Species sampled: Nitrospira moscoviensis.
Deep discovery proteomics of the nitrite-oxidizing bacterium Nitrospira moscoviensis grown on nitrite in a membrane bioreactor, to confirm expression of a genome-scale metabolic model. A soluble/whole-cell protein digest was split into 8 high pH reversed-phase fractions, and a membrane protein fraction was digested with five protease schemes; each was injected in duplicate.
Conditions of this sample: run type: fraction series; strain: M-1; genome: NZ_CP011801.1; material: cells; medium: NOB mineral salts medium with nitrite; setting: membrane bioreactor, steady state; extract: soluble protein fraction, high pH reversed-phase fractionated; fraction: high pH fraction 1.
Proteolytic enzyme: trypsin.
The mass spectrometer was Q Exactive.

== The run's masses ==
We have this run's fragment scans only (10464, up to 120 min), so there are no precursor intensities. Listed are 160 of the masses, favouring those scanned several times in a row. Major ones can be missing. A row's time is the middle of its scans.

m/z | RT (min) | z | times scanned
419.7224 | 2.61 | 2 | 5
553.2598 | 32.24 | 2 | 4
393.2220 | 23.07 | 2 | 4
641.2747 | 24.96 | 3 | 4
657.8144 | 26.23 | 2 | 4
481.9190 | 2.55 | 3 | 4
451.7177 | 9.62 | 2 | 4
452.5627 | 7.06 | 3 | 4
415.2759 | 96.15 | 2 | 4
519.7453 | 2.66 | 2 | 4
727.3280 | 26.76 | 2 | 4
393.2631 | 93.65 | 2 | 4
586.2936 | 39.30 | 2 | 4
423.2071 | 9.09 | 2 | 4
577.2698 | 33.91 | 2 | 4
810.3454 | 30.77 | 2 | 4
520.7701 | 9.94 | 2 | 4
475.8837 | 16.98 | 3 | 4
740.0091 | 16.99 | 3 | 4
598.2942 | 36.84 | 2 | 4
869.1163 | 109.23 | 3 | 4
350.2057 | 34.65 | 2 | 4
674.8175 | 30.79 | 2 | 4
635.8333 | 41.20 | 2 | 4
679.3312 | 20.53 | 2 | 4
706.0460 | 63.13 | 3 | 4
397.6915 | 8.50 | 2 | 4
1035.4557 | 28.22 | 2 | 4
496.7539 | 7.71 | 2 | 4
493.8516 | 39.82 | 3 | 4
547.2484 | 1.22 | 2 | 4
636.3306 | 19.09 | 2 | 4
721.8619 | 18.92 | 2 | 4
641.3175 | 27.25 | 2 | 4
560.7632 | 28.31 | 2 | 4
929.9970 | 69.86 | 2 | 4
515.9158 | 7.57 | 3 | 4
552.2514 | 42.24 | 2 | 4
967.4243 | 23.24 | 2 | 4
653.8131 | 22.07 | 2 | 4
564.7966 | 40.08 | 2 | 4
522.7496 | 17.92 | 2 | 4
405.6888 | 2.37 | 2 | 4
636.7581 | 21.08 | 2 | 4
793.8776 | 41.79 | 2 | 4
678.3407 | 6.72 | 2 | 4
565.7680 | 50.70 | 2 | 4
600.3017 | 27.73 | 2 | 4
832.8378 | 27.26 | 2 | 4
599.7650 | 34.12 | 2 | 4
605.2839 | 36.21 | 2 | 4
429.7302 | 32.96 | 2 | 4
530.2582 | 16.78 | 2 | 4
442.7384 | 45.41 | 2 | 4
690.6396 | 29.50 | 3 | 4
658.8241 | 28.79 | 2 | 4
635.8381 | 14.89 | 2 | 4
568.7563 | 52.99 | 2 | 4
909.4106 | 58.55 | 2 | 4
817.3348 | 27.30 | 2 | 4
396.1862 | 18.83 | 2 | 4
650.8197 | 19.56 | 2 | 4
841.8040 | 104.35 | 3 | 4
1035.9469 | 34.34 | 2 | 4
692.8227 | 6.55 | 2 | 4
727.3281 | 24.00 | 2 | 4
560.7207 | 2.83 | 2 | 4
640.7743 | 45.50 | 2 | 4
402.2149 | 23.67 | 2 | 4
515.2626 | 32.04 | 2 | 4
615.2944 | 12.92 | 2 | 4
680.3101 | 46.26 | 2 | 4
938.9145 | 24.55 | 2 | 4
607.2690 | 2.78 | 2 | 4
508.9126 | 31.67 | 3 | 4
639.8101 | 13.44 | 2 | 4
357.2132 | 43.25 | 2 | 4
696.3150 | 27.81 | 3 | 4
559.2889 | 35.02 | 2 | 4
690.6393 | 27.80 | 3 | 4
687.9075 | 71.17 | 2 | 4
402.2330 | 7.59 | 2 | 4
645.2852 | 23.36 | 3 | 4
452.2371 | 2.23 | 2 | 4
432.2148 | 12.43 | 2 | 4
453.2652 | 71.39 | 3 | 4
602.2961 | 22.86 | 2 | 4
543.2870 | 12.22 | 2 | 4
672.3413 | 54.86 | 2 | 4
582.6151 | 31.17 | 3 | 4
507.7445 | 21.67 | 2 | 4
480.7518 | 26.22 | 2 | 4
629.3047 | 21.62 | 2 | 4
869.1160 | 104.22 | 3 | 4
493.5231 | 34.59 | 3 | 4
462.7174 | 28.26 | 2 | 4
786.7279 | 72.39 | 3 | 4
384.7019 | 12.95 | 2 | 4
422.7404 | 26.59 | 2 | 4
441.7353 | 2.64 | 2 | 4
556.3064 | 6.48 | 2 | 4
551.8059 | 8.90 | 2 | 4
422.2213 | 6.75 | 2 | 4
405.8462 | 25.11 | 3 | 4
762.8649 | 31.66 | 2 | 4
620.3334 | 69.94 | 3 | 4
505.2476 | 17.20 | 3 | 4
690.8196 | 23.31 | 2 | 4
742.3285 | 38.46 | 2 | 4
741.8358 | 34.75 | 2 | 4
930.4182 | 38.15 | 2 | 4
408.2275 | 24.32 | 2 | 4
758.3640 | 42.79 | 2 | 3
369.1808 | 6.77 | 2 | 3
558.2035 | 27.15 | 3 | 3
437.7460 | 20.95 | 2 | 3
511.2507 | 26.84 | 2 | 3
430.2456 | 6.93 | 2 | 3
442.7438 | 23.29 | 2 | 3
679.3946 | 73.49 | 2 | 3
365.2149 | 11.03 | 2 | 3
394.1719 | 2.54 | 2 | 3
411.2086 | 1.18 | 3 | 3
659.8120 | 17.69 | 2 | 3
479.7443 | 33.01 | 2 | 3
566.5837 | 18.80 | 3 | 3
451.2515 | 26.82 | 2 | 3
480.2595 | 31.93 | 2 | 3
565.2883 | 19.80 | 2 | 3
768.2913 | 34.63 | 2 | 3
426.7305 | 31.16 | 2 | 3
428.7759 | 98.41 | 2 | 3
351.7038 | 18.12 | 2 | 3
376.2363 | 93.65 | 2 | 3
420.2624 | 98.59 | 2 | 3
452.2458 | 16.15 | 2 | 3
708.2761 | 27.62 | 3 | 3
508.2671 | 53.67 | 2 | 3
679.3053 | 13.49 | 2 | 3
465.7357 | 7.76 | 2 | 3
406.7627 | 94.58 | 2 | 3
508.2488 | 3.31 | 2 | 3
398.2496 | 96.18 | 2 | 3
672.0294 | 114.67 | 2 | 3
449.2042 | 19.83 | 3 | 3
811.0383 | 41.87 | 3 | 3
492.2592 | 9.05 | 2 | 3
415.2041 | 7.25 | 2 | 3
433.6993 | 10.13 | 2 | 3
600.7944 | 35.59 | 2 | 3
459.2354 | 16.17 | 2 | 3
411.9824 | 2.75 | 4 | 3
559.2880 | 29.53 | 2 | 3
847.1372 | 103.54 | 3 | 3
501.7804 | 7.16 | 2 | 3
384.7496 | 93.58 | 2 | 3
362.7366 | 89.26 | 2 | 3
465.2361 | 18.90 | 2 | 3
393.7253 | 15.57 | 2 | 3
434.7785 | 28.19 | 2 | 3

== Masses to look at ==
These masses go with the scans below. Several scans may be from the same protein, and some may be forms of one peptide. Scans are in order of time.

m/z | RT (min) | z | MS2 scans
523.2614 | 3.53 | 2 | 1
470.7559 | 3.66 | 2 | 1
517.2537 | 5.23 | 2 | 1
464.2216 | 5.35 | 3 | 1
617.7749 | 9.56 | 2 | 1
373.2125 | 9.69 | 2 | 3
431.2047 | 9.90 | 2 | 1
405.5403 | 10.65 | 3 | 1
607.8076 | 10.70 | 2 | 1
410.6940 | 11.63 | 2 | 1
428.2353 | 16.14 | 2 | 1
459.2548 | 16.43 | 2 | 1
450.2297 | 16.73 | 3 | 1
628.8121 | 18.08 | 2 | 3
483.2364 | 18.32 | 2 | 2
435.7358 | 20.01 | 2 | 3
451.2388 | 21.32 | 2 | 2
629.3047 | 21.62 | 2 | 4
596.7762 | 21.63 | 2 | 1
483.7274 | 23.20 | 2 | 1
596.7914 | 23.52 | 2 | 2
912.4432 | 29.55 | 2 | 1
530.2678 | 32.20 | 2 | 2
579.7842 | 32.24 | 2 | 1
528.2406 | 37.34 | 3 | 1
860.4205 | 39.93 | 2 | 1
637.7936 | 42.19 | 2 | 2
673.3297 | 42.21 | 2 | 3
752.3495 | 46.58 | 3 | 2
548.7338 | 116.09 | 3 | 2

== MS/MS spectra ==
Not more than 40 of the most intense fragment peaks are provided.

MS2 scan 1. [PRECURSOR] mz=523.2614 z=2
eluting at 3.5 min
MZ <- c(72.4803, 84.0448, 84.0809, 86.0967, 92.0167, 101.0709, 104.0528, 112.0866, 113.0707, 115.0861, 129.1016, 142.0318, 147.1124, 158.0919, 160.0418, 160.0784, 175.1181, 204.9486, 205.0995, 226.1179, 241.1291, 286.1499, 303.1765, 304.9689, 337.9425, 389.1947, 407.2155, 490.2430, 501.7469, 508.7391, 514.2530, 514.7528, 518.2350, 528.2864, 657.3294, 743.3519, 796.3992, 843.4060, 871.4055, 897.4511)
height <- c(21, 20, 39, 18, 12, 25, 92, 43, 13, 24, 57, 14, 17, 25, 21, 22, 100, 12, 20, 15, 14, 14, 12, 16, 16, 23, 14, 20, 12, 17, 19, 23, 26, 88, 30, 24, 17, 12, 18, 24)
Ion assignments:
84.0448 → imm. E-H2O
101.0709 → imm. Q
104.0528 → imm. M
112.0866 → imm. R-NH3
158.0919 → y1-NH3
175.1181 → y1
205.0995 → a2
226.1179 → internal PQ
286.1499 → y2-NH3
303.1765 → y2
389.1947 → b3
407.2155 → y6^2
490.2430 → a4
514.2530 → precursor-H2O^2
514.7528 → precursor-NH3^2
518.2350 → b4
528.2864 → y4
657.3294 → y5
743.3519 → b6
796.3992 → y6-NH3
843.4060 → a7
871.4055 → b7
897.4511 → y7-NH3
Best candidate: MTREPQQR
Match confidence: 0.99

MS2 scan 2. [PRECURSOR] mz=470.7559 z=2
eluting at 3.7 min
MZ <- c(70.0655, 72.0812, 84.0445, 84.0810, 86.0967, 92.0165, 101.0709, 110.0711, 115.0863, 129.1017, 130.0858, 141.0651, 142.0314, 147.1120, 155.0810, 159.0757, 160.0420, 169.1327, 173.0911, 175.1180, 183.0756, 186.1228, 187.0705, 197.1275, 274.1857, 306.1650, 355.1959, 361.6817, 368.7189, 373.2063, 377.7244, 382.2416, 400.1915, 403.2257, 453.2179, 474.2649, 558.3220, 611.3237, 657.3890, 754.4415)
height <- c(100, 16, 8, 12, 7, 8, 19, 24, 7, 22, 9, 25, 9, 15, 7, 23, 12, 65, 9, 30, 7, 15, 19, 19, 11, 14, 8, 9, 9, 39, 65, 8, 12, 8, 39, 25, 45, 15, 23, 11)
Ion assignments:
70.0655 → imm. P
72.0812 → imm. V
84.0445 → imm. E-H2O
84.0810 → imm. K-NH3
129.1017 → y1-H2O
130.0858 → y1-NH3
147.1120 → y1
159.0757 → a2
169.1327 → internal PV-CO
186.1228 → internal GK
187.0705 → b2
197.1275 → internal PV
355.1959 → y3-H2O
368.7189 → y7-H2O^2
373.2063 → y3
377.7244 → y7^2
382.2416 → internal PVGK
558.3220 → y5
657.3890 → y6
754.4415 → y7
Best candidate: ADPVGKPEK
Match confidence: 0.99

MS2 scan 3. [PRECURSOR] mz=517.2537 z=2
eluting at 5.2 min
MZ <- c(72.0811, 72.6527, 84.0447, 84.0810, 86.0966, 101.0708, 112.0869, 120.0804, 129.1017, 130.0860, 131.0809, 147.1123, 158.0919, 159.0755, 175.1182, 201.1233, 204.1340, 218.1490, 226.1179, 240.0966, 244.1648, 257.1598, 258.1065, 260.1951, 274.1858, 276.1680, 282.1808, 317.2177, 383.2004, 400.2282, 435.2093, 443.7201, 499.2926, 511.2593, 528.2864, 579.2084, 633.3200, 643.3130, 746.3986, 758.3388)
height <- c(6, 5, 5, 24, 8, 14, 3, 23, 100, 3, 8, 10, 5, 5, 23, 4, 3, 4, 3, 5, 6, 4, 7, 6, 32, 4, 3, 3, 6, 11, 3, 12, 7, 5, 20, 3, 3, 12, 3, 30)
Ion assignments:
84.0447 → imm. Q-NH3
84.0810 → imm. K-NH3
101.0708 → imm. Q
112.0869 → imm. R-NH3
120.0804 → imm. F
158.0919 → y1-NH3
175.1182 → y1
276.1680 → b2
383.2004 → y3-NH3
400.2282 → y3
435.2093 → y7-NH3^2
443.7201 → y7^2
511.2593 → y4-NH3
528.2864 → y4
643.3130 → y5
758.3388 → y6
Best candidate: FKDDQPQR
Match confidence: 0.99

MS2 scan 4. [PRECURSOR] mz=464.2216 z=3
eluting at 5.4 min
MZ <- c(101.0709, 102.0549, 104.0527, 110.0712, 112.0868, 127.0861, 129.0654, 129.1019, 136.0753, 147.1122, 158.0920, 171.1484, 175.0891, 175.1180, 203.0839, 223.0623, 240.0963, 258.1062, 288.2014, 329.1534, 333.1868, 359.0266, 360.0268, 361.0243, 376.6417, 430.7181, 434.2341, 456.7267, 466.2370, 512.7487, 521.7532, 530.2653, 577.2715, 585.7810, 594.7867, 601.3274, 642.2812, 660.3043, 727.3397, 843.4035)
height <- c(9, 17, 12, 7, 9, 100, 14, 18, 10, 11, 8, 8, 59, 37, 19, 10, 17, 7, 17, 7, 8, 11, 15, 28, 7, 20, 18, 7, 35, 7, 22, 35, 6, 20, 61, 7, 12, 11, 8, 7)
Ion assignments:
101.0709 → imm. Q
102.0549 → imm. E
104.0527 → imm. M
112.0868 → imm. R-NH3
129.0654 → internal AG
158.0920 → y1-NH3
175.0891 → a2
175.1180 → y1
203.0839 → b2
240.0963 → internal EQ-H2O
258.1062 → internal EQ
430.7181 → y7^2
466.2370 → y8^2
521.7532 → y9-NH3^2
530.2653 → y9^2
585.7810 → y10-H2O^2
594.7867 → y10^2
660.3043 → y11^2
843.4035 → y7-NH3
Best candidate: AMEQAGTNEQRR
Match confidence: 0.99

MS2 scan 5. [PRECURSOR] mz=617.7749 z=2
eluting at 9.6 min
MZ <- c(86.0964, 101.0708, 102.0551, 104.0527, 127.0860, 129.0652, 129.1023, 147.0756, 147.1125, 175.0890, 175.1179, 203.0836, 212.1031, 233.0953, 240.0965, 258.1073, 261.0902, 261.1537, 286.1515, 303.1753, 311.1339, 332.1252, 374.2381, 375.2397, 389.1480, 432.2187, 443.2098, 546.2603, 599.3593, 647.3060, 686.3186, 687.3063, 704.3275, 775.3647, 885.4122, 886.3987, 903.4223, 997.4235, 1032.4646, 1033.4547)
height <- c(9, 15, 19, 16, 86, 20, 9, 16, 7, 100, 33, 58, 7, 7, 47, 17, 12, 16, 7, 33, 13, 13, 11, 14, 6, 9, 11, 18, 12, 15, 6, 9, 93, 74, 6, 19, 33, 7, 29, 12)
Ion assignments:
101.0708 → imm. Q
102.0551 → imm. E
104.0527 → imm. M
129.0652 → internal AG
175.0890 → a2
175.1179 → y1
203.0836 → b2
233.0953 → internal ME-CO
240.0965 → internal EQ-H2O
258.1073 → internal EQ
261.0902 → internal ME
286.1515 → y2-NH3
303.1753 → y2
332.1252 → b3
389.1480 → internal MEQ
432.2187 → y3
443.2098 → y8-H2O^2
546.2603 → y4
647.3060 → y5
686.3186 → y6-H2O
687.3063 → y6-NH3
704.3275 → y6
775.3647 → y7
885.4122 → y8-H2O
886.3987 → y8-NH3
903.4223 → y8
1032.4646 → y9
Best candidate: AMEQAGTNEQR
Match confidence: 0.99

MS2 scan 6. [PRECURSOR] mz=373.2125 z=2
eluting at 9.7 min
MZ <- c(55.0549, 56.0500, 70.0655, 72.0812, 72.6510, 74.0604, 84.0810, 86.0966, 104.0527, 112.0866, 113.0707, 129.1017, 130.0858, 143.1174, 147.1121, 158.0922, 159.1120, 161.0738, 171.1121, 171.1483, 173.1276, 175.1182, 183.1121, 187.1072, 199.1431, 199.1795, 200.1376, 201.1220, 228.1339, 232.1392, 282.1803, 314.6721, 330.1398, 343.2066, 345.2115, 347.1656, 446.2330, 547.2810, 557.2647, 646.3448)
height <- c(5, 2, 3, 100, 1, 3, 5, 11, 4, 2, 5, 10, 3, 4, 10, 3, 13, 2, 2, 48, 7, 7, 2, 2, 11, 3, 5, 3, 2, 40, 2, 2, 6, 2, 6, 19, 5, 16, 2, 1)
Ion assignments:
72.0812 → imm. V
74.0604 → imm. T
112.0866 → imm. R-NH3
158.0922 → y1-NH3
171.1483 → a2
173.1276 → internal VT-CO
175.1182 → y1
183.1121 → internal VT-H2O
199.1431 → b2
201.1220 → internal VT
232.1392 → y2
282.1803 → b3-H2O
314.6721 → y6-H2O^2
330.1398 → y3-NH3
347.1656 → y3
446.2330 → y4
547.2810 → y5
646.3448 → y6
Best candidate: VVTVN(+0.98)GR
Match confidence: 0.99

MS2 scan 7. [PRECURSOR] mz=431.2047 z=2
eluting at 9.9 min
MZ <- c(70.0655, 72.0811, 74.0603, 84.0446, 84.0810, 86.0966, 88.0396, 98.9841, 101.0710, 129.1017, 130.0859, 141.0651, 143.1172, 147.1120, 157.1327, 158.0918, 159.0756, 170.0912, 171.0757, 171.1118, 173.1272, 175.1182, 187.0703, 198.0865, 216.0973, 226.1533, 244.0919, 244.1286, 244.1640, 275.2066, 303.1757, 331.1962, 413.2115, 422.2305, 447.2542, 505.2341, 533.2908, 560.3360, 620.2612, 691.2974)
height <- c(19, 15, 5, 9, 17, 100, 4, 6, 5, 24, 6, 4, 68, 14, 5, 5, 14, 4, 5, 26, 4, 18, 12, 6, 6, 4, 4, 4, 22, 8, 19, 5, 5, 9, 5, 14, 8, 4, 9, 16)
Ion assignments:
86.0966 → imm. L/I
88.0396 → imm. D
143.1172 → a2
158.0918 → y1-NH3
159.0756 → internal AD-CO
171.1118 → b2
175.1182 → y1
187.0703 → internal AD
244.0919 → internal DAG
303.1757 → y3
505.2341 → y5
620.2612 → y6
691.2974 → y7
Best candidate: GLADSDAGR
Match confidence: 0.99

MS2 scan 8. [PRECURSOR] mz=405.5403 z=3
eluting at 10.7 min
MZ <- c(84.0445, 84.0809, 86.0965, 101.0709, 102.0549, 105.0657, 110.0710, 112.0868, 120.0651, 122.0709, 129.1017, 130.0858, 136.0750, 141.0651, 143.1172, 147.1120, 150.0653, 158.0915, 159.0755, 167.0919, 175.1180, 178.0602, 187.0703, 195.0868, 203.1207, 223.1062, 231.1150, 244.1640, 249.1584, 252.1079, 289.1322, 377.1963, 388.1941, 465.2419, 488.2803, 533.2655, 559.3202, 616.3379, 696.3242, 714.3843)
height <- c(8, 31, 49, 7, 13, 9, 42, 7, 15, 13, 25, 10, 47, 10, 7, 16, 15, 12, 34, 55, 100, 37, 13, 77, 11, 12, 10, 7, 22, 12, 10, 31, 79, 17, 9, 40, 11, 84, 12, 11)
Ion assignments:
84.0445 → imm. Q-NH3
84.0809 → imm. K-NH3
101.0709 → imm. Q
112.0868 → imm. R-NH3
129.1017 → y1-H2O
130.0858 → y1-NH3
147.1120 → y1
159.0755 → a2
187.0703 → b2
244.1640 → y2
465.2419 → y8^2
714.3843 → y6
Best candidate: DAVSQADRQPK
Match confidence: 0.90

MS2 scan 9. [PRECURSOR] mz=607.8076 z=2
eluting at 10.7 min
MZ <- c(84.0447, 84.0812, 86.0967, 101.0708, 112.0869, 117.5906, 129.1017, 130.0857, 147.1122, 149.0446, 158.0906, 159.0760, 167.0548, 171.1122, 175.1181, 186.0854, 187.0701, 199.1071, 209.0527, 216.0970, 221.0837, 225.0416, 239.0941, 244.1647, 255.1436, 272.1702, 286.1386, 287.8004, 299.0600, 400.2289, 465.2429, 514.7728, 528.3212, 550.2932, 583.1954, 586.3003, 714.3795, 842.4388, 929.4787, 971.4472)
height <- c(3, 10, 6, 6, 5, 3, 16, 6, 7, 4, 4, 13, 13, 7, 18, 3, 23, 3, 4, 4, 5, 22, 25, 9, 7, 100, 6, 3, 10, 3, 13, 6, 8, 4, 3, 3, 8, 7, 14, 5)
The same neutral mass as scan 8, in a different charge state and at about the same time. The peaks in common include that scan's b2, y1, y2, y6 and y8^2.
Ion assignments:
84.0447 → imm. Q-NH3
84.0812 → imm. K-NH3
101.0708 → imm. Q
112.0869 → imm. R-NH3
129.1017 → y1-H2O
130.0857 → y1-NH3
147.1122 → y1
159.0760 → a2
187.0701 → b2
244.1647 → y2
286.1386 → b3
465.2429 → y8^2
514.7728 → y9^2
528.3212 → y4
550.2932 → y10^2
714.3795 → y6
842.4388 → y7
929.4787 → y8
971.4472 → b9
Best candidate: DAVSQADRQPK
Match confidence: 0.99

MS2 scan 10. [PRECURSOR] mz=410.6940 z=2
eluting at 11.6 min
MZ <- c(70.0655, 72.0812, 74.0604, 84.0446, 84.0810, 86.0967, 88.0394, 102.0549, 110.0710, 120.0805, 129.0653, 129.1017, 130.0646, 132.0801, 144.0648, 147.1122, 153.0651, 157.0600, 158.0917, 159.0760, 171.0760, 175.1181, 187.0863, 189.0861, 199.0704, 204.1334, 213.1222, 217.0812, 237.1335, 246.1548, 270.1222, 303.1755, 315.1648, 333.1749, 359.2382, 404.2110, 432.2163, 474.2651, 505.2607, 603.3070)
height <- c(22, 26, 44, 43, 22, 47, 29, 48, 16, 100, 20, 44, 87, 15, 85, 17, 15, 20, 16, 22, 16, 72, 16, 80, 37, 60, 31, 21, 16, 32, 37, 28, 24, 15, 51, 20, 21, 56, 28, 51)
Ion assignments:
74.0604 → imm. T
84.0446 → imm. E-H2O
84.0810 → imm. K-NH3
102.0549 → a1
129.1017 → y1-H2O
147.1122 → y1
204.1334 → y2
315.1648 → y3-H2O
333.1749 → y3
404.2110 → y4
505.2607 → y5
Best candidate: EWTAEGK
Match confidence: 0.90

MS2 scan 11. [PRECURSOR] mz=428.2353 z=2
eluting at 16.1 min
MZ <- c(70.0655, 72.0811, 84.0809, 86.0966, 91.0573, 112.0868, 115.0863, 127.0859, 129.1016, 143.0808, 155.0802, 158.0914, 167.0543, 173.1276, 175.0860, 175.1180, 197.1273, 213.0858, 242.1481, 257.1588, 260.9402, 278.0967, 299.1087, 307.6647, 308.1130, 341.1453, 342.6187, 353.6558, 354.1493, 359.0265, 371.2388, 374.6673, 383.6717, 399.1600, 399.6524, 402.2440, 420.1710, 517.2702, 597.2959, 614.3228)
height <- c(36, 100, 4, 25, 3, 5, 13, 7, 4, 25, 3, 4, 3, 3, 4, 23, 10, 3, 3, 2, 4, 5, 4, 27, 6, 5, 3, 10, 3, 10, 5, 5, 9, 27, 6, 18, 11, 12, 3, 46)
Ion assignments:
70.0655 → imm. P
72.0811 → imm. V
112.0868 → imm. R-NH3
115.0863 → a2
143.0808 → b2
158.0914 → y1-NH3
175.1180 → y1
197.1273 → internal VP
213.0858 → internal PD
242.1481 → b3
257.1588 → y2-NH3
307.6647 → y5^2
341.1453 → internal PDQ
402.2440 → y3
517.2702 → y4
597.2959 → y5-NH3
614.3228 → y5
Best candidate: AAVPDQVR
Match confidence: 0.98

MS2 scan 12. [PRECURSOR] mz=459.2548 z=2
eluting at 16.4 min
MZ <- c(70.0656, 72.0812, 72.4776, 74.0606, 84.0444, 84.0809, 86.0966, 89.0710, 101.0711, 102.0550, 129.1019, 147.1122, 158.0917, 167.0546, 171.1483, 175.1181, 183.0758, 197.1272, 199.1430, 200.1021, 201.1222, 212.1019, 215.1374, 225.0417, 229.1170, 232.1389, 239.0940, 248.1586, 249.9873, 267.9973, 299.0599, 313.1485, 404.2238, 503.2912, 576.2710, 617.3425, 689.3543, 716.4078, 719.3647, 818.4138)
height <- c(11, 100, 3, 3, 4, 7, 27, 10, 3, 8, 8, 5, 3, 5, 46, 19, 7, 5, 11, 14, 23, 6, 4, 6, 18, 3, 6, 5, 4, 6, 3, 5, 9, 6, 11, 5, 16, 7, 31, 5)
Ion assignments:
72.0812 → imm. V
74.0606 → imm. T
84.0444 → imm. E-H2O
86.0966 → imm. L/I
102.0550 → imm. E
158.0917 → y1-NH3
171.1483 → a2
175.1181 → y1
197.1272 → internal TL-H2O
199.1430 → b2
215.1374 → internal TL
503.2912 → y4
719.3647 → y6
Best candidate: VVSENTLR
Match confidence: 0.85
Could also be: something else - 0.15

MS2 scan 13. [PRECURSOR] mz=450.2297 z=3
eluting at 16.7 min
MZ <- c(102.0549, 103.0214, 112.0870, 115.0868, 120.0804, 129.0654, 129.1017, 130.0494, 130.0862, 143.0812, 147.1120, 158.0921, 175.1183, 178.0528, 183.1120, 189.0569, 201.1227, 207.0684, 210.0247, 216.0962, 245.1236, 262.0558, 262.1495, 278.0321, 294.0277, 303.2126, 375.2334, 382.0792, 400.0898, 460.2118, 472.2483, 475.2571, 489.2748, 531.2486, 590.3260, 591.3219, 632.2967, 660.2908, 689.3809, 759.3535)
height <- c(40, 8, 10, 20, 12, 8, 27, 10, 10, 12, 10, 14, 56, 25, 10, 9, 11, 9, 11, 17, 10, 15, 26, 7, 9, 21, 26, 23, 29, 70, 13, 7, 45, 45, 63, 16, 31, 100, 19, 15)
Ion assignments:
102.0549 → imm. E
112.0870 → imm. R-NH3
158.0921 → y1-NH3
175.1183 → y1
183.1120 → internal VT-H2O
201.1227 → internal VT
216.0962 → internal TN
245.1236 → y2-NH3
262.1495 → y2
375.2334 → y3
460.2118 → b4
472.2483 → y4-NH3
489.2748 → y4
531.2486 → b5
590.3260 → y5
632.2967 → a6
660.2908 → b6
759.3535 → b7
Best candidate: RTSDAEVTNISR
Match confidence: 0.99

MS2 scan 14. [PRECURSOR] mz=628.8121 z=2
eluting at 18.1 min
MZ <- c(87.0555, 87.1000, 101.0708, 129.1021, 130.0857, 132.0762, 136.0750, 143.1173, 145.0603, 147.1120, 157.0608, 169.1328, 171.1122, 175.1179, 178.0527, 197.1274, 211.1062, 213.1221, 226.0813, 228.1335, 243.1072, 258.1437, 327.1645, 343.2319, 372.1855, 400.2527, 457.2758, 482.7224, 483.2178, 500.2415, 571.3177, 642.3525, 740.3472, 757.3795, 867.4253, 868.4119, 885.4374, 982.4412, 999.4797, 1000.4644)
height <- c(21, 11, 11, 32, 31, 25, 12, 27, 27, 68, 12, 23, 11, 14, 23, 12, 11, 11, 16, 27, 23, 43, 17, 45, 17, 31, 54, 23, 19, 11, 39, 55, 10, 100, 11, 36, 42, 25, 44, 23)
Ion assignments:
87.0555 → imm. N
101.0708 → imm. Q
129.1021 → y1-H2O
130.0857 → y1-NH3
143.1173 → internal GL-CO
145.0603 → b2
147.1120 → y1
169.1328 → internal PV-CO
171.1122 → internal GL
197.1274 → internal PV
228.1335 → internal LN
243.1072 → internal NQ
258.1437 → b3
343.2319 → y3
372.1855 → b4
400.2527 → y4
457.2758 → y5
483.2178 → b5-NH3
500.2415 → b5
571.3177 → y6
642.3525 → y7
740.3472 → y8-NH3
757.3795 → y8
867.4253 → y9-H2O
868.4119 → y9-NH3
885.4374 → y9
999.4797 → y10
Best candidate: SGLNQDANGGPVK
Match confidence: 0.99

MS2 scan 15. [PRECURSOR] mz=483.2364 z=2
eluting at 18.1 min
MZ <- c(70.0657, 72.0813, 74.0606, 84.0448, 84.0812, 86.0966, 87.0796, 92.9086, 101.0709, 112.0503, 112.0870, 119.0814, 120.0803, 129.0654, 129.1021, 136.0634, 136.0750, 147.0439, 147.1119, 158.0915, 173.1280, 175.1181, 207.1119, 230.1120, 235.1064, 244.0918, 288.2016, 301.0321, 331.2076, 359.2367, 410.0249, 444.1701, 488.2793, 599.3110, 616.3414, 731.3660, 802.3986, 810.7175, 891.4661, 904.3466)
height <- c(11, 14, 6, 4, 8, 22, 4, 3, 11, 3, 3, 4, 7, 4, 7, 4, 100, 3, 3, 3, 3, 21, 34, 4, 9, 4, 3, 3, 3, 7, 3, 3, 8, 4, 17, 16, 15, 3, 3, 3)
Ion assignments:
84.0448 → imm. E-H2O
86.0966 → imm. L/I
101.0709 → imm. Q
112.0870 → imm. R-NH3
136.0750 → imm. Y
158.0915 → y1-NH3
175.1181 → y1
207.1119 → a2
235.1064 → b2
244.0918 → internal DQ
288.2016 → y2
359.2367 → y3
444.1701 → internal ADQE
488.2793 → y4
599.3110 → y5-NH3
616.3414 → y5
731.3660 → y6
802.3986 → y7
Best candidate: YADQEAIR
Match confidence: 0.99

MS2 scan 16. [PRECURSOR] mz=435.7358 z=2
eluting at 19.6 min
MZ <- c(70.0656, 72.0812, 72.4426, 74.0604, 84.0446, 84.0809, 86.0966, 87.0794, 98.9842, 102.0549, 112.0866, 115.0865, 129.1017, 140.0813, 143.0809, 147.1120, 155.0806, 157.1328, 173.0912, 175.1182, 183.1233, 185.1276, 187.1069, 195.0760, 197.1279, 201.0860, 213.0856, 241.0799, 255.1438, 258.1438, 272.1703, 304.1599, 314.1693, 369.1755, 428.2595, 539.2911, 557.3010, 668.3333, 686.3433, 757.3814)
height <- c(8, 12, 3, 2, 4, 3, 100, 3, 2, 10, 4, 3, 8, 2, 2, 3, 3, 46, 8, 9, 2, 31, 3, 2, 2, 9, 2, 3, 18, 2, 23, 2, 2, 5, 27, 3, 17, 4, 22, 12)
Ion assignments:
70.0656 → imm. P
72.0812 → imm. V
84.0446 → imm. E-H2O
86.0966 → imm. L/I
102.0549 → imm. E
112.0866 → imm. R-NH3
157.1328 → a2
173.0912 → internal AE-CO
175.1182 → y1
185.1276 → b2
197.1279 → internal VP
201.0860 → internal AE
255.1438 → y2-NH3
272.1703 → y2
314.1693 → b3
428.2595 → y4
539.2911 → y5-H2O
557.3010 → y5
668.3333 → y6-H2O
686.3433 → y6
757.3814 → y7
Best candidate: LAEEGVPR
Match confidence: 0.99

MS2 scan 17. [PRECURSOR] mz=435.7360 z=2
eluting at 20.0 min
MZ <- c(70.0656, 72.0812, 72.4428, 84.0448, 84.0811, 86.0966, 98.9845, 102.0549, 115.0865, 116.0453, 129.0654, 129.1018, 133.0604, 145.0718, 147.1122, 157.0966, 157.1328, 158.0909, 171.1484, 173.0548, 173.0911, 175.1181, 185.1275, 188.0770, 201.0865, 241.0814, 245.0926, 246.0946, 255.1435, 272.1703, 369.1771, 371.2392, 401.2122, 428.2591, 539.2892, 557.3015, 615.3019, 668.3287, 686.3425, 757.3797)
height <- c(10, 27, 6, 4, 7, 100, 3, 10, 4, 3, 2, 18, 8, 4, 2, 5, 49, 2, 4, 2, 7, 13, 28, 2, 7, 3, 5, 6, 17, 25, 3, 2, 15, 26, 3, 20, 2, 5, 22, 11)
Same precursor as scan 16 and at about the same time. Recurring here: that scan's b2, y1, y2, y4, y5, y6 and y7.
Ion assignments:
70.0656 → imm. P
72.0812 → imm. V
84.0448 → imm. E-H2O
86.0966 → imm. L/I
102.0549 → imm. E
129.1018 → internal GV-CO
157.0966 → internal GV
157.1328 → a2
158.0909 → y1-NH3
173.0911 → internal AE-CO
175.1181 → y1
185.1275 → b2
201.0865 → internal AE
255.1435 → y2-NH3
272.1703 → y2
371.2392 → y3
428.2591 → y4
539.2892 → y5-H2O
557.3015 → y5
668.3287 → y6-H2O
686.3425 → y6
757.3797 → y7
Best candidate: LAEEGVPR
Match confidence: 0.99

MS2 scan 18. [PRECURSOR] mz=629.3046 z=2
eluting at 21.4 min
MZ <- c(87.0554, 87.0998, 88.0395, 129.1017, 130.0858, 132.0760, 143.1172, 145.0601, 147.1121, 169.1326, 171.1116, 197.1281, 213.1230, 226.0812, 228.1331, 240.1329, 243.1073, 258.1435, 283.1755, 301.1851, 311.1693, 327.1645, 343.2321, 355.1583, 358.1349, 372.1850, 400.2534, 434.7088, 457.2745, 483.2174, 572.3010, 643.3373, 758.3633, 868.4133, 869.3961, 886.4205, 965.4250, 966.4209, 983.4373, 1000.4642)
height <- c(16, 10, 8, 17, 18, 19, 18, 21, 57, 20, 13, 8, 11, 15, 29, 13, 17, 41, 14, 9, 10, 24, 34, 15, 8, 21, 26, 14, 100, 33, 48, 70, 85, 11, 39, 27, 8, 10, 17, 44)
Relative to scan 14, this peptide measures about 0.99 Da heavier. Shared peaks include scan 14's b2, b3, b4, y1, y3, y4 and y5. Shifted by that mass: that scan's y6 to 572.3010, y7 to 643.3373, y8 to 758.3633, y9 to 886.4205, y10 to 1000.4642.
Ion assignments:
87.0554 → imm. N
88.0395 → imm. D
129.1017 → y1-H2O
130.0858 → y1-NH3
143.1172 → internal GL-CO
145.0601 → b2
147.1121 → y1
169.1326 → internal PV-CO
171.1116 → internal GL
197.1281 → internal PV
228.1331 → internal LN
240.1329 → b3-H2O
243.1073 → internal NQ
258.1435 → b3
311.1693 → internal GGPV
343.2321 → y3
355.1583 → b4-NH3
358.1349 → internal NQD
372.1850 → b4
400.2534 → y4
434.7088 → y9-H2O^2
457.2745 → y5
483.2174 → b5-NH3
572.3010 → y6
643.3373 → y7
758.3633 → y8
868.4133 → y9-H2O
869.3961 → y9-NH3
886.4205 → y9
983.4373 → y10-NH3
1000.4642 → y10
Best candidate: SGLNQDAN(+0.98)GGPVK
Match confidence: 0.99

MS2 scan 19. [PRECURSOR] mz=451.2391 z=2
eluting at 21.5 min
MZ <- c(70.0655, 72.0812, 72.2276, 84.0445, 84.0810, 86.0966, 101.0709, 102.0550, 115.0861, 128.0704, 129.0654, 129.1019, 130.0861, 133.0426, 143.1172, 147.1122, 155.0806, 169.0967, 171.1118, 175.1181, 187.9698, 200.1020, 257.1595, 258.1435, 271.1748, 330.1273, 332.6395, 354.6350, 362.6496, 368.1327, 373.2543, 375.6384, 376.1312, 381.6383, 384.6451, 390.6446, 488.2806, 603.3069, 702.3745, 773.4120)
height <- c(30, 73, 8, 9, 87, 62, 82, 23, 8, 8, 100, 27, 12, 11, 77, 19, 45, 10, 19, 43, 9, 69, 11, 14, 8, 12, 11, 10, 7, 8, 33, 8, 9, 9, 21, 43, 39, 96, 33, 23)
Ion assignments:
72.0812 → imm. V
101.0709 → a2
129.0654 → b2
143.1172 → internal AV-CO
171.1118 → internal AV
175.1181 → y1
200.1020 → b3
257.1595 → y2-NH3
330.1273 → internal VDD
373.2543 → y3
488.2806 → y4
603.3069 → y5
702.3745 → y6
773.4120 → y7
Best candidate: GAAVDDVVR
Match confidence: 0.99

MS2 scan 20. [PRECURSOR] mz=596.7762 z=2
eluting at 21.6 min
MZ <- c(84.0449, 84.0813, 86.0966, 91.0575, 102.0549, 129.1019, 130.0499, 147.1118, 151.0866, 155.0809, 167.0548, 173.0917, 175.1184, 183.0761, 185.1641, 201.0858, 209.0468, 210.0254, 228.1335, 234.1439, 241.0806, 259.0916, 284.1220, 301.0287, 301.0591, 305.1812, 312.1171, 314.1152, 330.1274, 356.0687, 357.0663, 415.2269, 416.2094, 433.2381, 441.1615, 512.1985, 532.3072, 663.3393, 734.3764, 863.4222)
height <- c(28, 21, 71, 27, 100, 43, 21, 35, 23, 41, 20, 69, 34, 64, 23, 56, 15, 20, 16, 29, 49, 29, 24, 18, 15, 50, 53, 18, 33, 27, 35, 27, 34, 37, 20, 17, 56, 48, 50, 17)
Ion assignments:
84.0449 → imm. E-H2O
84.0813 → imm. K-NH3
102.0549 → a1
129.1019 → y1-H2O
147.1118 → y1
173.0917 → a2
183.0761 → b2-H2O
201.0858 → b2
228.1335 → internal VQ
234.1439 → y2
241.0806 → internal EE-H2O
259.0916 → internal EE
305.1812 → y3
312.1171 → b3-H2O
330.1274 → b3
415.2269 → y4-H2O
416.2094 → y4-NH3
433.2381 → y4
441.1615 → b4-H2O
512.1985 → b5-H2O
532.3072 → y5
663.3393 → y6
734.3764 → y7
863.4222 → y8
Best candidate: EAEEAMVQASK
Match confidence: 0.99

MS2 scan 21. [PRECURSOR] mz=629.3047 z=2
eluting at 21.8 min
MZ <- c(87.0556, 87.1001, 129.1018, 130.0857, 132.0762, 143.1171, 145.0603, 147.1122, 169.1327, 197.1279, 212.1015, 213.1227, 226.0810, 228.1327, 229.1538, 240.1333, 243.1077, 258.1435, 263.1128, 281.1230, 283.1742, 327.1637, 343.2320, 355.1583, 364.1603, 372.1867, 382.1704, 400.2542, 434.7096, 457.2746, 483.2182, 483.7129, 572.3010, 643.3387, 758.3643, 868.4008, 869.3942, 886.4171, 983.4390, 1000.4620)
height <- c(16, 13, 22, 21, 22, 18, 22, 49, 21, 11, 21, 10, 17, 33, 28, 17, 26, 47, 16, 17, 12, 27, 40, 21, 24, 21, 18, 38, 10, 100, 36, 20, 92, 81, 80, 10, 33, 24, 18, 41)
Same precursor as scan 18 and at about the same time. Shared peaks include scan 18's y3, y4, y5, y6, y7, y8, y9 and y10.
Ion assignments:
87.0556 → imm. N
129.1018 → y1-H2O
130.0857 → y1-NH3
145.0603 → b2
147.1122 → y1
169.1327 → internal PV-CO
197.1279 → internal PV
212.1015 → internal GGP
228.1327 → internal LN
229.1538 → y2-NH3
240.1333 → b3-H2O
243.1077 → internal NQ
258.1435 → b3
343.2320 → y3
355.1583 → b4-NH3
372.1867 → b4
400.2542 → y4
434.7096 → y9-H2O^2
457.2746 → y5
483.2182 → b5-NH3
572.3010 → y6
643.3387 → y7
758.3643 → y8
869.3942 → y9-NH3
886.4171 → y9
983.4390 → y10-NH3
1000.4620 → y10
Best candidate: SGLNQDAN(+0.98)GGPVK
Match confidence: 0.99

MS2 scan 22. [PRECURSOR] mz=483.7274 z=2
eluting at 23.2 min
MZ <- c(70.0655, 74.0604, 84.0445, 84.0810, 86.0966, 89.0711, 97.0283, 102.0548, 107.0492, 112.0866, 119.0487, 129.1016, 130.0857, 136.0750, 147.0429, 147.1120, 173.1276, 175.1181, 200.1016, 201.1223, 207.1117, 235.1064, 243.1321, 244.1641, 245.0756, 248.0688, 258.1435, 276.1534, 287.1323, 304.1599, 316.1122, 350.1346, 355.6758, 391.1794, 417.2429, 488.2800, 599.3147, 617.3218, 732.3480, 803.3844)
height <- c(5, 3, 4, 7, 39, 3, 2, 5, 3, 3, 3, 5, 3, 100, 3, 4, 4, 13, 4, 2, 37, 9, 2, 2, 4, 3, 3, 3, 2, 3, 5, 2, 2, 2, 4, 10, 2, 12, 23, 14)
Ion assignments:
84.0445 → imm. E-H2O
86.0966 → imm. L/I
102.0548 → imm. E
112.0866 → imm. R-NH3
136.0750 → imm. Y
175.1181 → y1
207.1117 → a2
235.1064 → b2
243.1321 → internal LE
245.0756 → internal DE
287.1323 → y2-NH3
304.1599 → y2
316.1122 → internal ADE
350.1346 → b3
417.2429 → y3
488.2800 → y4
599.3147 → y5-H2O
617.3218 → y5
732.3480 → y6
803.3844 → y7
Best candidate: YADEALER
Match confidence: 0.99

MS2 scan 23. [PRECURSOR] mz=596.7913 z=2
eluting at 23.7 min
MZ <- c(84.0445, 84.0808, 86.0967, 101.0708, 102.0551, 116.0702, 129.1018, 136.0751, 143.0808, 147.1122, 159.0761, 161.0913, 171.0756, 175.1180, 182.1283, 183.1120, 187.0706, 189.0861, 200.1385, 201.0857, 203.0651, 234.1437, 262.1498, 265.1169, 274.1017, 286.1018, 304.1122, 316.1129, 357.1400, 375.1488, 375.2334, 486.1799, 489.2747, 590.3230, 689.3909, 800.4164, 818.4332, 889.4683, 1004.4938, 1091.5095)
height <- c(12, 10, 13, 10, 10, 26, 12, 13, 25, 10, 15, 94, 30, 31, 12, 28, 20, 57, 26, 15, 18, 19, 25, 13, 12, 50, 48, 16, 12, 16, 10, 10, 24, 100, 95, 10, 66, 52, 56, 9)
Relative to scan 13, this peptide measures about 156.10 Da lighter. Shared peaks include scan 13's y1, y2, y3, y4 and y5. Shifted by that mass: scan 13's b4 to 304.1122 (b3 here), b5 to 375.1488 (b4 here).
Ion assignments:
84.0445 → imm. E-H2O
86.0967 → imm. L/I
102.0551 → imm. E
159.0761 → internal DA-CO
161.0913 → a2
171.0756 → b2-H2O
175.1180 → y1
187.0706 → internal DA
189.0861 → b2
201.0857 → internal AE
203.0651 → internal SD
262.1498 → y2
274.1017 → internal SDA
286.1018 → b3-H2O
304.1122 → b3
316.1129 → internal DAE
357.1400 → b4-H2O
375.1488 → b4
375.2334 → y3
486.1799 → b5-H2O
489.2747 → y4
590.3230 → y5
689.3909 → y6
800.4164 → y7-H2O
818.4332 → y7
889.4683 → y8
1004.4938 → y9
Best candidate: TSDAEVTNISR
Match confidence: 0.99

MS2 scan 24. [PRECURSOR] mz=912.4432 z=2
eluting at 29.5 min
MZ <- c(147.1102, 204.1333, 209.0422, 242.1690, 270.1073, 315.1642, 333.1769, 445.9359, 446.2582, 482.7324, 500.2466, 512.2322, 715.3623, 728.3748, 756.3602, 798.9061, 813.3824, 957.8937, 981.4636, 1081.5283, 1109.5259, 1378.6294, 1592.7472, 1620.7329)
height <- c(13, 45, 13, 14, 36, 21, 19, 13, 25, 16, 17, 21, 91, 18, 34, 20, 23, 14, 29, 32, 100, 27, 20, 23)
Ion assignments:
147.1102 → y1
204.1333 → y2
270.1073 → internal PGD
315.1642 → y3-H2O
333.1769 → y3
446.2582 → y4
482.7324 → b10-NH3^2
500.2466 → b4
512.2322 → internal PGDLE
715.3623 → y7
756.3602 → b7
813.3824 → b8
981.4636 → b10
1081.5283 → a11
1109.5259 → b11
1378.6294 → b14
1620.7329 → b16
Best candidate: LDRDGQAGPAQPGDLEGK
Match confidence: 0.99

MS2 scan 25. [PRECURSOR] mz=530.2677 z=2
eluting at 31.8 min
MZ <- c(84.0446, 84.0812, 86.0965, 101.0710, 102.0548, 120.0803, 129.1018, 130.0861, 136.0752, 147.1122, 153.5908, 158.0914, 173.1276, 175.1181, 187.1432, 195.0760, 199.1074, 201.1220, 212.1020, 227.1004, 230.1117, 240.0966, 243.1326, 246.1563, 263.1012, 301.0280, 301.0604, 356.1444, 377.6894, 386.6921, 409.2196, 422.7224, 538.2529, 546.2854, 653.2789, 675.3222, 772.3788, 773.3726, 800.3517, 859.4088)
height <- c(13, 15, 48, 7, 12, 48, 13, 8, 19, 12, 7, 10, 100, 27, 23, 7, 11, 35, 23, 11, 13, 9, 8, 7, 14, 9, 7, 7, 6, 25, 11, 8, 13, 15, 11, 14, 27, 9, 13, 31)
Ion assignments:
84.0446 → imm. E-H2O
86.0965 → imm. L/I
102.0548 → imm. E
158.0914 → y1-NH3
173.1276 → a2
175.1181 → y1
199.1074 → internal PE-CO
201.1220 → b2
227.1004 → internal PE
243.1326 → internal EI
356.1444 → internal PEE
377.6894 → y6-H2O^2
386.6921 → y6^2
546.2854 → y4
675.3222 → y5
772.3788 → y6
859.4088 → y7
Best candidate: SISPEEIER
Match confidence: 0.99

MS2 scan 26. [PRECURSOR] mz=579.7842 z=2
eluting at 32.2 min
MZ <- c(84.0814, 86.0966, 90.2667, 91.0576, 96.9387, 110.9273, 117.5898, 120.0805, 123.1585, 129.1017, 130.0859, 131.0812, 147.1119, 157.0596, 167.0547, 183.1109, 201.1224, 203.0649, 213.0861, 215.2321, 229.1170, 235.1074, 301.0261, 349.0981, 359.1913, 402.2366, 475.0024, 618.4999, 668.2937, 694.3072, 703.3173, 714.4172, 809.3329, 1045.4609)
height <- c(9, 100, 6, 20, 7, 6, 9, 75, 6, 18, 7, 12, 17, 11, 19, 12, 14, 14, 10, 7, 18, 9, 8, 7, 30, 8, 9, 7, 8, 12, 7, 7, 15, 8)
Ion assignments:
84.0814 → imm. K-NH3
86.0966 → imm. L/I
129.1017 → y1-H2O
130.0859 → y1-NH3
147.1119 → y1
201.1224 → a2
229.1170 → b2
359.1913 → y3
703.3173 → y7
1045.4609 → y10
Best candidate: IDLNDTGAPDK
Match confidence: 0.99

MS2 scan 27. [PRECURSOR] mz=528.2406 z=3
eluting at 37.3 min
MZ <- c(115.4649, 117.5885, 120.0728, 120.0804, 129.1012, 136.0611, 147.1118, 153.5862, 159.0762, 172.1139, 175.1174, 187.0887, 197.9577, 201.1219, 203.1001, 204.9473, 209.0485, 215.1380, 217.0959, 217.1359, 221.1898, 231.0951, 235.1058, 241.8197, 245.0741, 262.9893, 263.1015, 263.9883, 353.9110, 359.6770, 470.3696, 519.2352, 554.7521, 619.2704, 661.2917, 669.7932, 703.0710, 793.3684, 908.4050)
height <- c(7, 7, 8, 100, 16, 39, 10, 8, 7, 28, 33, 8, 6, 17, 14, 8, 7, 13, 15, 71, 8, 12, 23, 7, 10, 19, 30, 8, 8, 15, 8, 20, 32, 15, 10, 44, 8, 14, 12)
Ion assignments:
120.0804 → imm. F
175.1174 → y1
203.1001 → internal TE-CO
215.1380 → internal IT
217.1359 → a2
231.0951 → internal TE
235.1058 → internal FD-CO
245.0741 → internal DE
263.1015 → internal FD
359.6770 → y5^2
519.2352 → y8^2
554.7521 → y9^2
619.2704 → y10^2
661.2917 → y11-NH3^2
669.7932 → y11^2
Best candidate: MITEAGFDEERER
Match confidence: 0.99

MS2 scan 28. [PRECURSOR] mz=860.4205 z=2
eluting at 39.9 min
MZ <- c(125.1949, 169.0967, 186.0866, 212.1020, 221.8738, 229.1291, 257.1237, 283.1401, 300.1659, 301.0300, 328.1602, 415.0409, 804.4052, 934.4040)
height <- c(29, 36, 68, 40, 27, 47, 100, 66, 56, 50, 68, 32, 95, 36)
Ion assignments:
186.0866 → internal AGG
229.1291 → a4
257.1237 → b4
300.1659 → a5
328.1602 → b5
804.4052 → y8
Best candidate: AAGGAATDTSLGSEAAIEK
Match confidence: 0.60
Could also be: something else - 0.40

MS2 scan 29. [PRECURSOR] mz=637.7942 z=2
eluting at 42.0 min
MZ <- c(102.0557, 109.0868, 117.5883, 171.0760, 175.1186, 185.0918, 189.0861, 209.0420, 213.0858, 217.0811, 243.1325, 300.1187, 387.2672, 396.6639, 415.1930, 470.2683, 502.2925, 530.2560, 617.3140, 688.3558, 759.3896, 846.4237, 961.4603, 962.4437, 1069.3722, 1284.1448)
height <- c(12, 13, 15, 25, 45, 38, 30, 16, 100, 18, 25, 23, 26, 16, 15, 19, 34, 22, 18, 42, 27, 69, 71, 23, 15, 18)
Ion assignments:
175.1186 → y1
185.0918 → internal DP-CO
189.0861 → a2
213.0858 → internal DP
217.0811 → b2
300.1187 → internal PDS
387.2672 → y3
502.2925 → y4
617.3140 → y5
688.3558 → y6
759.3896 → y7
846.4237 → y8
961.4603 → y9
Best candidate: TDPDSAADDVLR
Match confidence: 0.99

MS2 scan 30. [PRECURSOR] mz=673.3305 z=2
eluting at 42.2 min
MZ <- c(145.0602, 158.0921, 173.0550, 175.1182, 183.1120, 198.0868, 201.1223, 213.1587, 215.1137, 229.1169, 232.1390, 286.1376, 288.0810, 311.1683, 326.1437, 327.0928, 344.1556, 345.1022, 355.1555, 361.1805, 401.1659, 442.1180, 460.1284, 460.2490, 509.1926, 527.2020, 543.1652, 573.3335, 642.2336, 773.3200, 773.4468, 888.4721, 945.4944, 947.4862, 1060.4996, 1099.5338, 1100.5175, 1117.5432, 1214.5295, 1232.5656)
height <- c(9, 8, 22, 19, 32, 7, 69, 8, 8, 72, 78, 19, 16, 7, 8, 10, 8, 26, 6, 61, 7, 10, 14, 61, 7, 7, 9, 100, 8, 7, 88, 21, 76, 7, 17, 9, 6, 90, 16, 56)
Ion assignments:
145.0602 → internal DG-CO
158.0921 → y1-NH3
173.0550 → internal DG
175.1182 → y1
201.1223 → a2
213.1587 → internal VL
215.1137 → y2-NH3
229.1169 → b2
232.1390 → y2
286.1376 → b3
288.0810 → internal DGD
344.1556 → y3-NH3
345.1022 → internal DGDG
361.1805 → y3
401.1659 → b4
460.2490 → y4
573.3335 → y5
773.3200 → b8
773.4468 → y7
888.4721 → y8
945.4944 → y9
1099.5338 → y11-H2O
1100.5175 → y11-NH3
1117.5432 → y11
1232.5656 → y12
Best candidate: IDGDGDTVLVEGR
Match confidence: 0.99

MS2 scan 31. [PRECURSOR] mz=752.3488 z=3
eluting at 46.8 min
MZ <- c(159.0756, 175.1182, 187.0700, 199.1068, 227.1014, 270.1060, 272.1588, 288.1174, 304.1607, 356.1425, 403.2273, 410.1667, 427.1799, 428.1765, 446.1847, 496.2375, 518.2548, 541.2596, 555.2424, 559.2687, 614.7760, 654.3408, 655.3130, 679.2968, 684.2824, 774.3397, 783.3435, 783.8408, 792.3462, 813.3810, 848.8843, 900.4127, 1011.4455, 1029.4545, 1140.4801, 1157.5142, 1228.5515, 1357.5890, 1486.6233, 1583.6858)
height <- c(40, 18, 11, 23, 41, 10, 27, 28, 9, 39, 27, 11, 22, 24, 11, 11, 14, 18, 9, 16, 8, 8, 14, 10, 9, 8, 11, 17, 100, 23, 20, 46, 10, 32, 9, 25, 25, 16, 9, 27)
Ion assignments:
159.0756 → b2
175.1182 → y1
187.0700 → internal GE
199.1068 → internal PE-CO
227.1014 → internal PE
270.1060 → b3-H2O
272.1588 → internal SAL
288.1174 → b3
304.1607 → y2
356.1425 → internal PEE
403.2273 → y3
427.1799 → internal PEEA
428.1765 → b5-H2O
446.1847 → b5
518.2548 → y4
541.2596 → b6-H2O
559.2687 → b6
614.7760 → y11^2
654.3408 → b7-H2O
655.3130 → y5
679.2968 → y12^2
684.2824 → internal PEEAQE
783.3435 → y14-H2O^2
783.8408 → y14-H2O^2 13C
792.3462 → y14^2
813.3810 → y7
848.8843 → y15^2
900.4127 → y8
1011.4455 → y9-H2O
1029.4545 → y9
1140.4801 → y10-NH3
1157.5142 → y10
1228.5515 → y11
1357.5890 → y12
1486.6233 → y13
1583.6858 → y14
Best candidate: TGESALLPEEAQESGTHDVER
Match confidence: 0.99

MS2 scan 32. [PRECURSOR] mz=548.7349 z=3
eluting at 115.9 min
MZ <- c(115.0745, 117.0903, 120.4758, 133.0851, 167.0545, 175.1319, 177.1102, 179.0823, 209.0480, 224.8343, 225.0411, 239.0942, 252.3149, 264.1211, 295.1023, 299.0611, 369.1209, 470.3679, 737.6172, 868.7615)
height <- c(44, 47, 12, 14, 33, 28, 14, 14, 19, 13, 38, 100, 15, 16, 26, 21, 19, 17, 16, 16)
Ion assignments: no assignments
Best candidate: not identified

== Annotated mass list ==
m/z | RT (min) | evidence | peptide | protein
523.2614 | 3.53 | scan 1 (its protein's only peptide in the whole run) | MTREPQQR | metF (rests on one peptide)
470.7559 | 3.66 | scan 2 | ADPVGKPEK | Putative nitrate ABC transporter, nitrate binding protein NrtA (A0A0K2GA00)
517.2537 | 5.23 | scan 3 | FKDDQPQR | Lipoprotein (A0A0K2GHS3)
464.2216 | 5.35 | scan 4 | AMEQAGTNEQRR | Uncharacterized protein (A0A0K2GAB6)
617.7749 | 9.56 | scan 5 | AMEQAGTNEQR | Uncharacterized protein (A0A0K2GAB6)
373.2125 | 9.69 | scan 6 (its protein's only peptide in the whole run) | VVTVN(+0.98)GR | Putative 2Fe-2S ferredoxin (A0A0K2GJR2) (rests on one peptide)
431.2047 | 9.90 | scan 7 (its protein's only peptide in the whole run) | GLADSDAGR | Uncharacterized protein (A0A0K2GA71) (rests on one peptide)
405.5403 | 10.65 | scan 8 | DAVSQADRQPK | Peptidase C14 caspase domain-containing protein (A0A0K2GFF4)
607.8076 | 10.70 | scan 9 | DAVSQADRQPK | Peptidase C14 caspase domain-containing protein (A0A0K2GFF4)
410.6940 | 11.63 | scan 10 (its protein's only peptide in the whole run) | EWTAEGK | Sulfatase-modifying factor enzyme-like domain-containing protein (A0A0K2GJ04) (rests on one peptide)
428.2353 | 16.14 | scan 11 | AAVPDQVR | Putative Transposon Tn7 transposition protein TnsB (A0A0K2GJK8)
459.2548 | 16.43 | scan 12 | VVSENTLR | putA
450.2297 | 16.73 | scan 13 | RTSDAEVTNISR | DUF2442 domain-containing protein (A0A0K2G8H6)
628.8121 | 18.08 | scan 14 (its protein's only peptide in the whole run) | SGLNQDANGGPVK | Uncharacterized protein (A0A0K2GCG4) (rests on one peptide)
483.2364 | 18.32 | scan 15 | YADQEAIR | Uncharacterized protein (A0A0K2G9C6)
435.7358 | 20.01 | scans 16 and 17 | LAEEGVPR | Putative 2,5-diketo-D-gluconic acid reductase (A0A0K2GC65)
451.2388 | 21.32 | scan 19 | GAAVDDVVR | putA
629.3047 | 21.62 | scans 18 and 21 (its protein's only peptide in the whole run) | SGLNQDAN(+0.98)GGPVK | Uncharacterized protein (A0A0K2GCG4) (rests on one peptide)
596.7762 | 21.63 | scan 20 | EAEEAMVQASK | Peptidase C14 caspase domain-containing protein (A0A0K2GFF4)
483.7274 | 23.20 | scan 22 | YADEALER | Peptidase C14 caspase domain-containing protein (A0A0K2GFF4)
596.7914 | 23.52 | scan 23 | TSDAEVTNISR | DUF2442 domain-containing protein (A0A0K2G8H6)
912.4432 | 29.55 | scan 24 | LDRDGQAGPAQPGDLEGK | Cytochrome c-type biogenesis protein H Ig-like domain-containing protein (A0A0K2GBB5)
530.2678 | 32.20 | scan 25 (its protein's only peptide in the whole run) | SISPEEIER | speB (rests on one peptide)
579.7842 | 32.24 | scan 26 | IDLNDTGAPDK | Uncharacterized protein (A0A0K2G9C6)
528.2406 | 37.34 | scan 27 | MITEAGFDEERER | Putative CRISPR-associated protein Cas8a1/Csx13 (A0A0K2GAE4)
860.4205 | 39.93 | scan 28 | AAGGAATDTSLGSEAAIEK (uncertain) | Putative nitrate ABC transporter, nitrate binding protein NrtA (A0A0K2GA00), if the peptide is right
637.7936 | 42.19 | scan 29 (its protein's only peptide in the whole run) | TDPDSAADDVLR | Glycoside hydrolase, family 57 (A0A0K2GH10) (rests on one peptide)
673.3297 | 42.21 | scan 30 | IDGDGDTVLVEGR | Peptidase C14 caspase domain-containing protein (A0A0K2GFF4)
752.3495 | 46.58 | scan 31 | TGESALLPEEAQESGTHDVER | CBS domain-containing protein (A0A0K2G9R5)
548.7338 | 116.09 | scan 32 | no label | -

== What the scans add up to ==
- Scans 4 and 5: 2 peptides of Uncharacterized protein (NITMOv2_1101, A0A0K2GAB6). These scans cover residues 50-61 of its 67 residues.
- Scans 8, 9, 20, 22 and 30: 4 peptides of Peptidase C14 caspase domain-containing protein (NITMOv2_3180, A0A0K2GFF4). These scans cover residues 269-281, 317-324, 389-399 and 444-454 of its 457 residues.
- Scans 12 and 19: 2 peptides of Bifunctional protein PutA (putA, A0A0K2GCA8). These scans cover residues 546-554 and 985-992 of its 999 residues.
- Scans 13 and 23: 2 peptides of DUF2442 domain-containing protein (NITMOv2_0828, A0A0K2G8H6). These scans cover residues 9-20 of its 102 residues.
- Scans 15 and 26: 2 peptides of Uncharacterized protein (NITMOv2_1109, A0A0K2G9C6). These scans cover residues 136-143 and 175-185 of its 205 residues.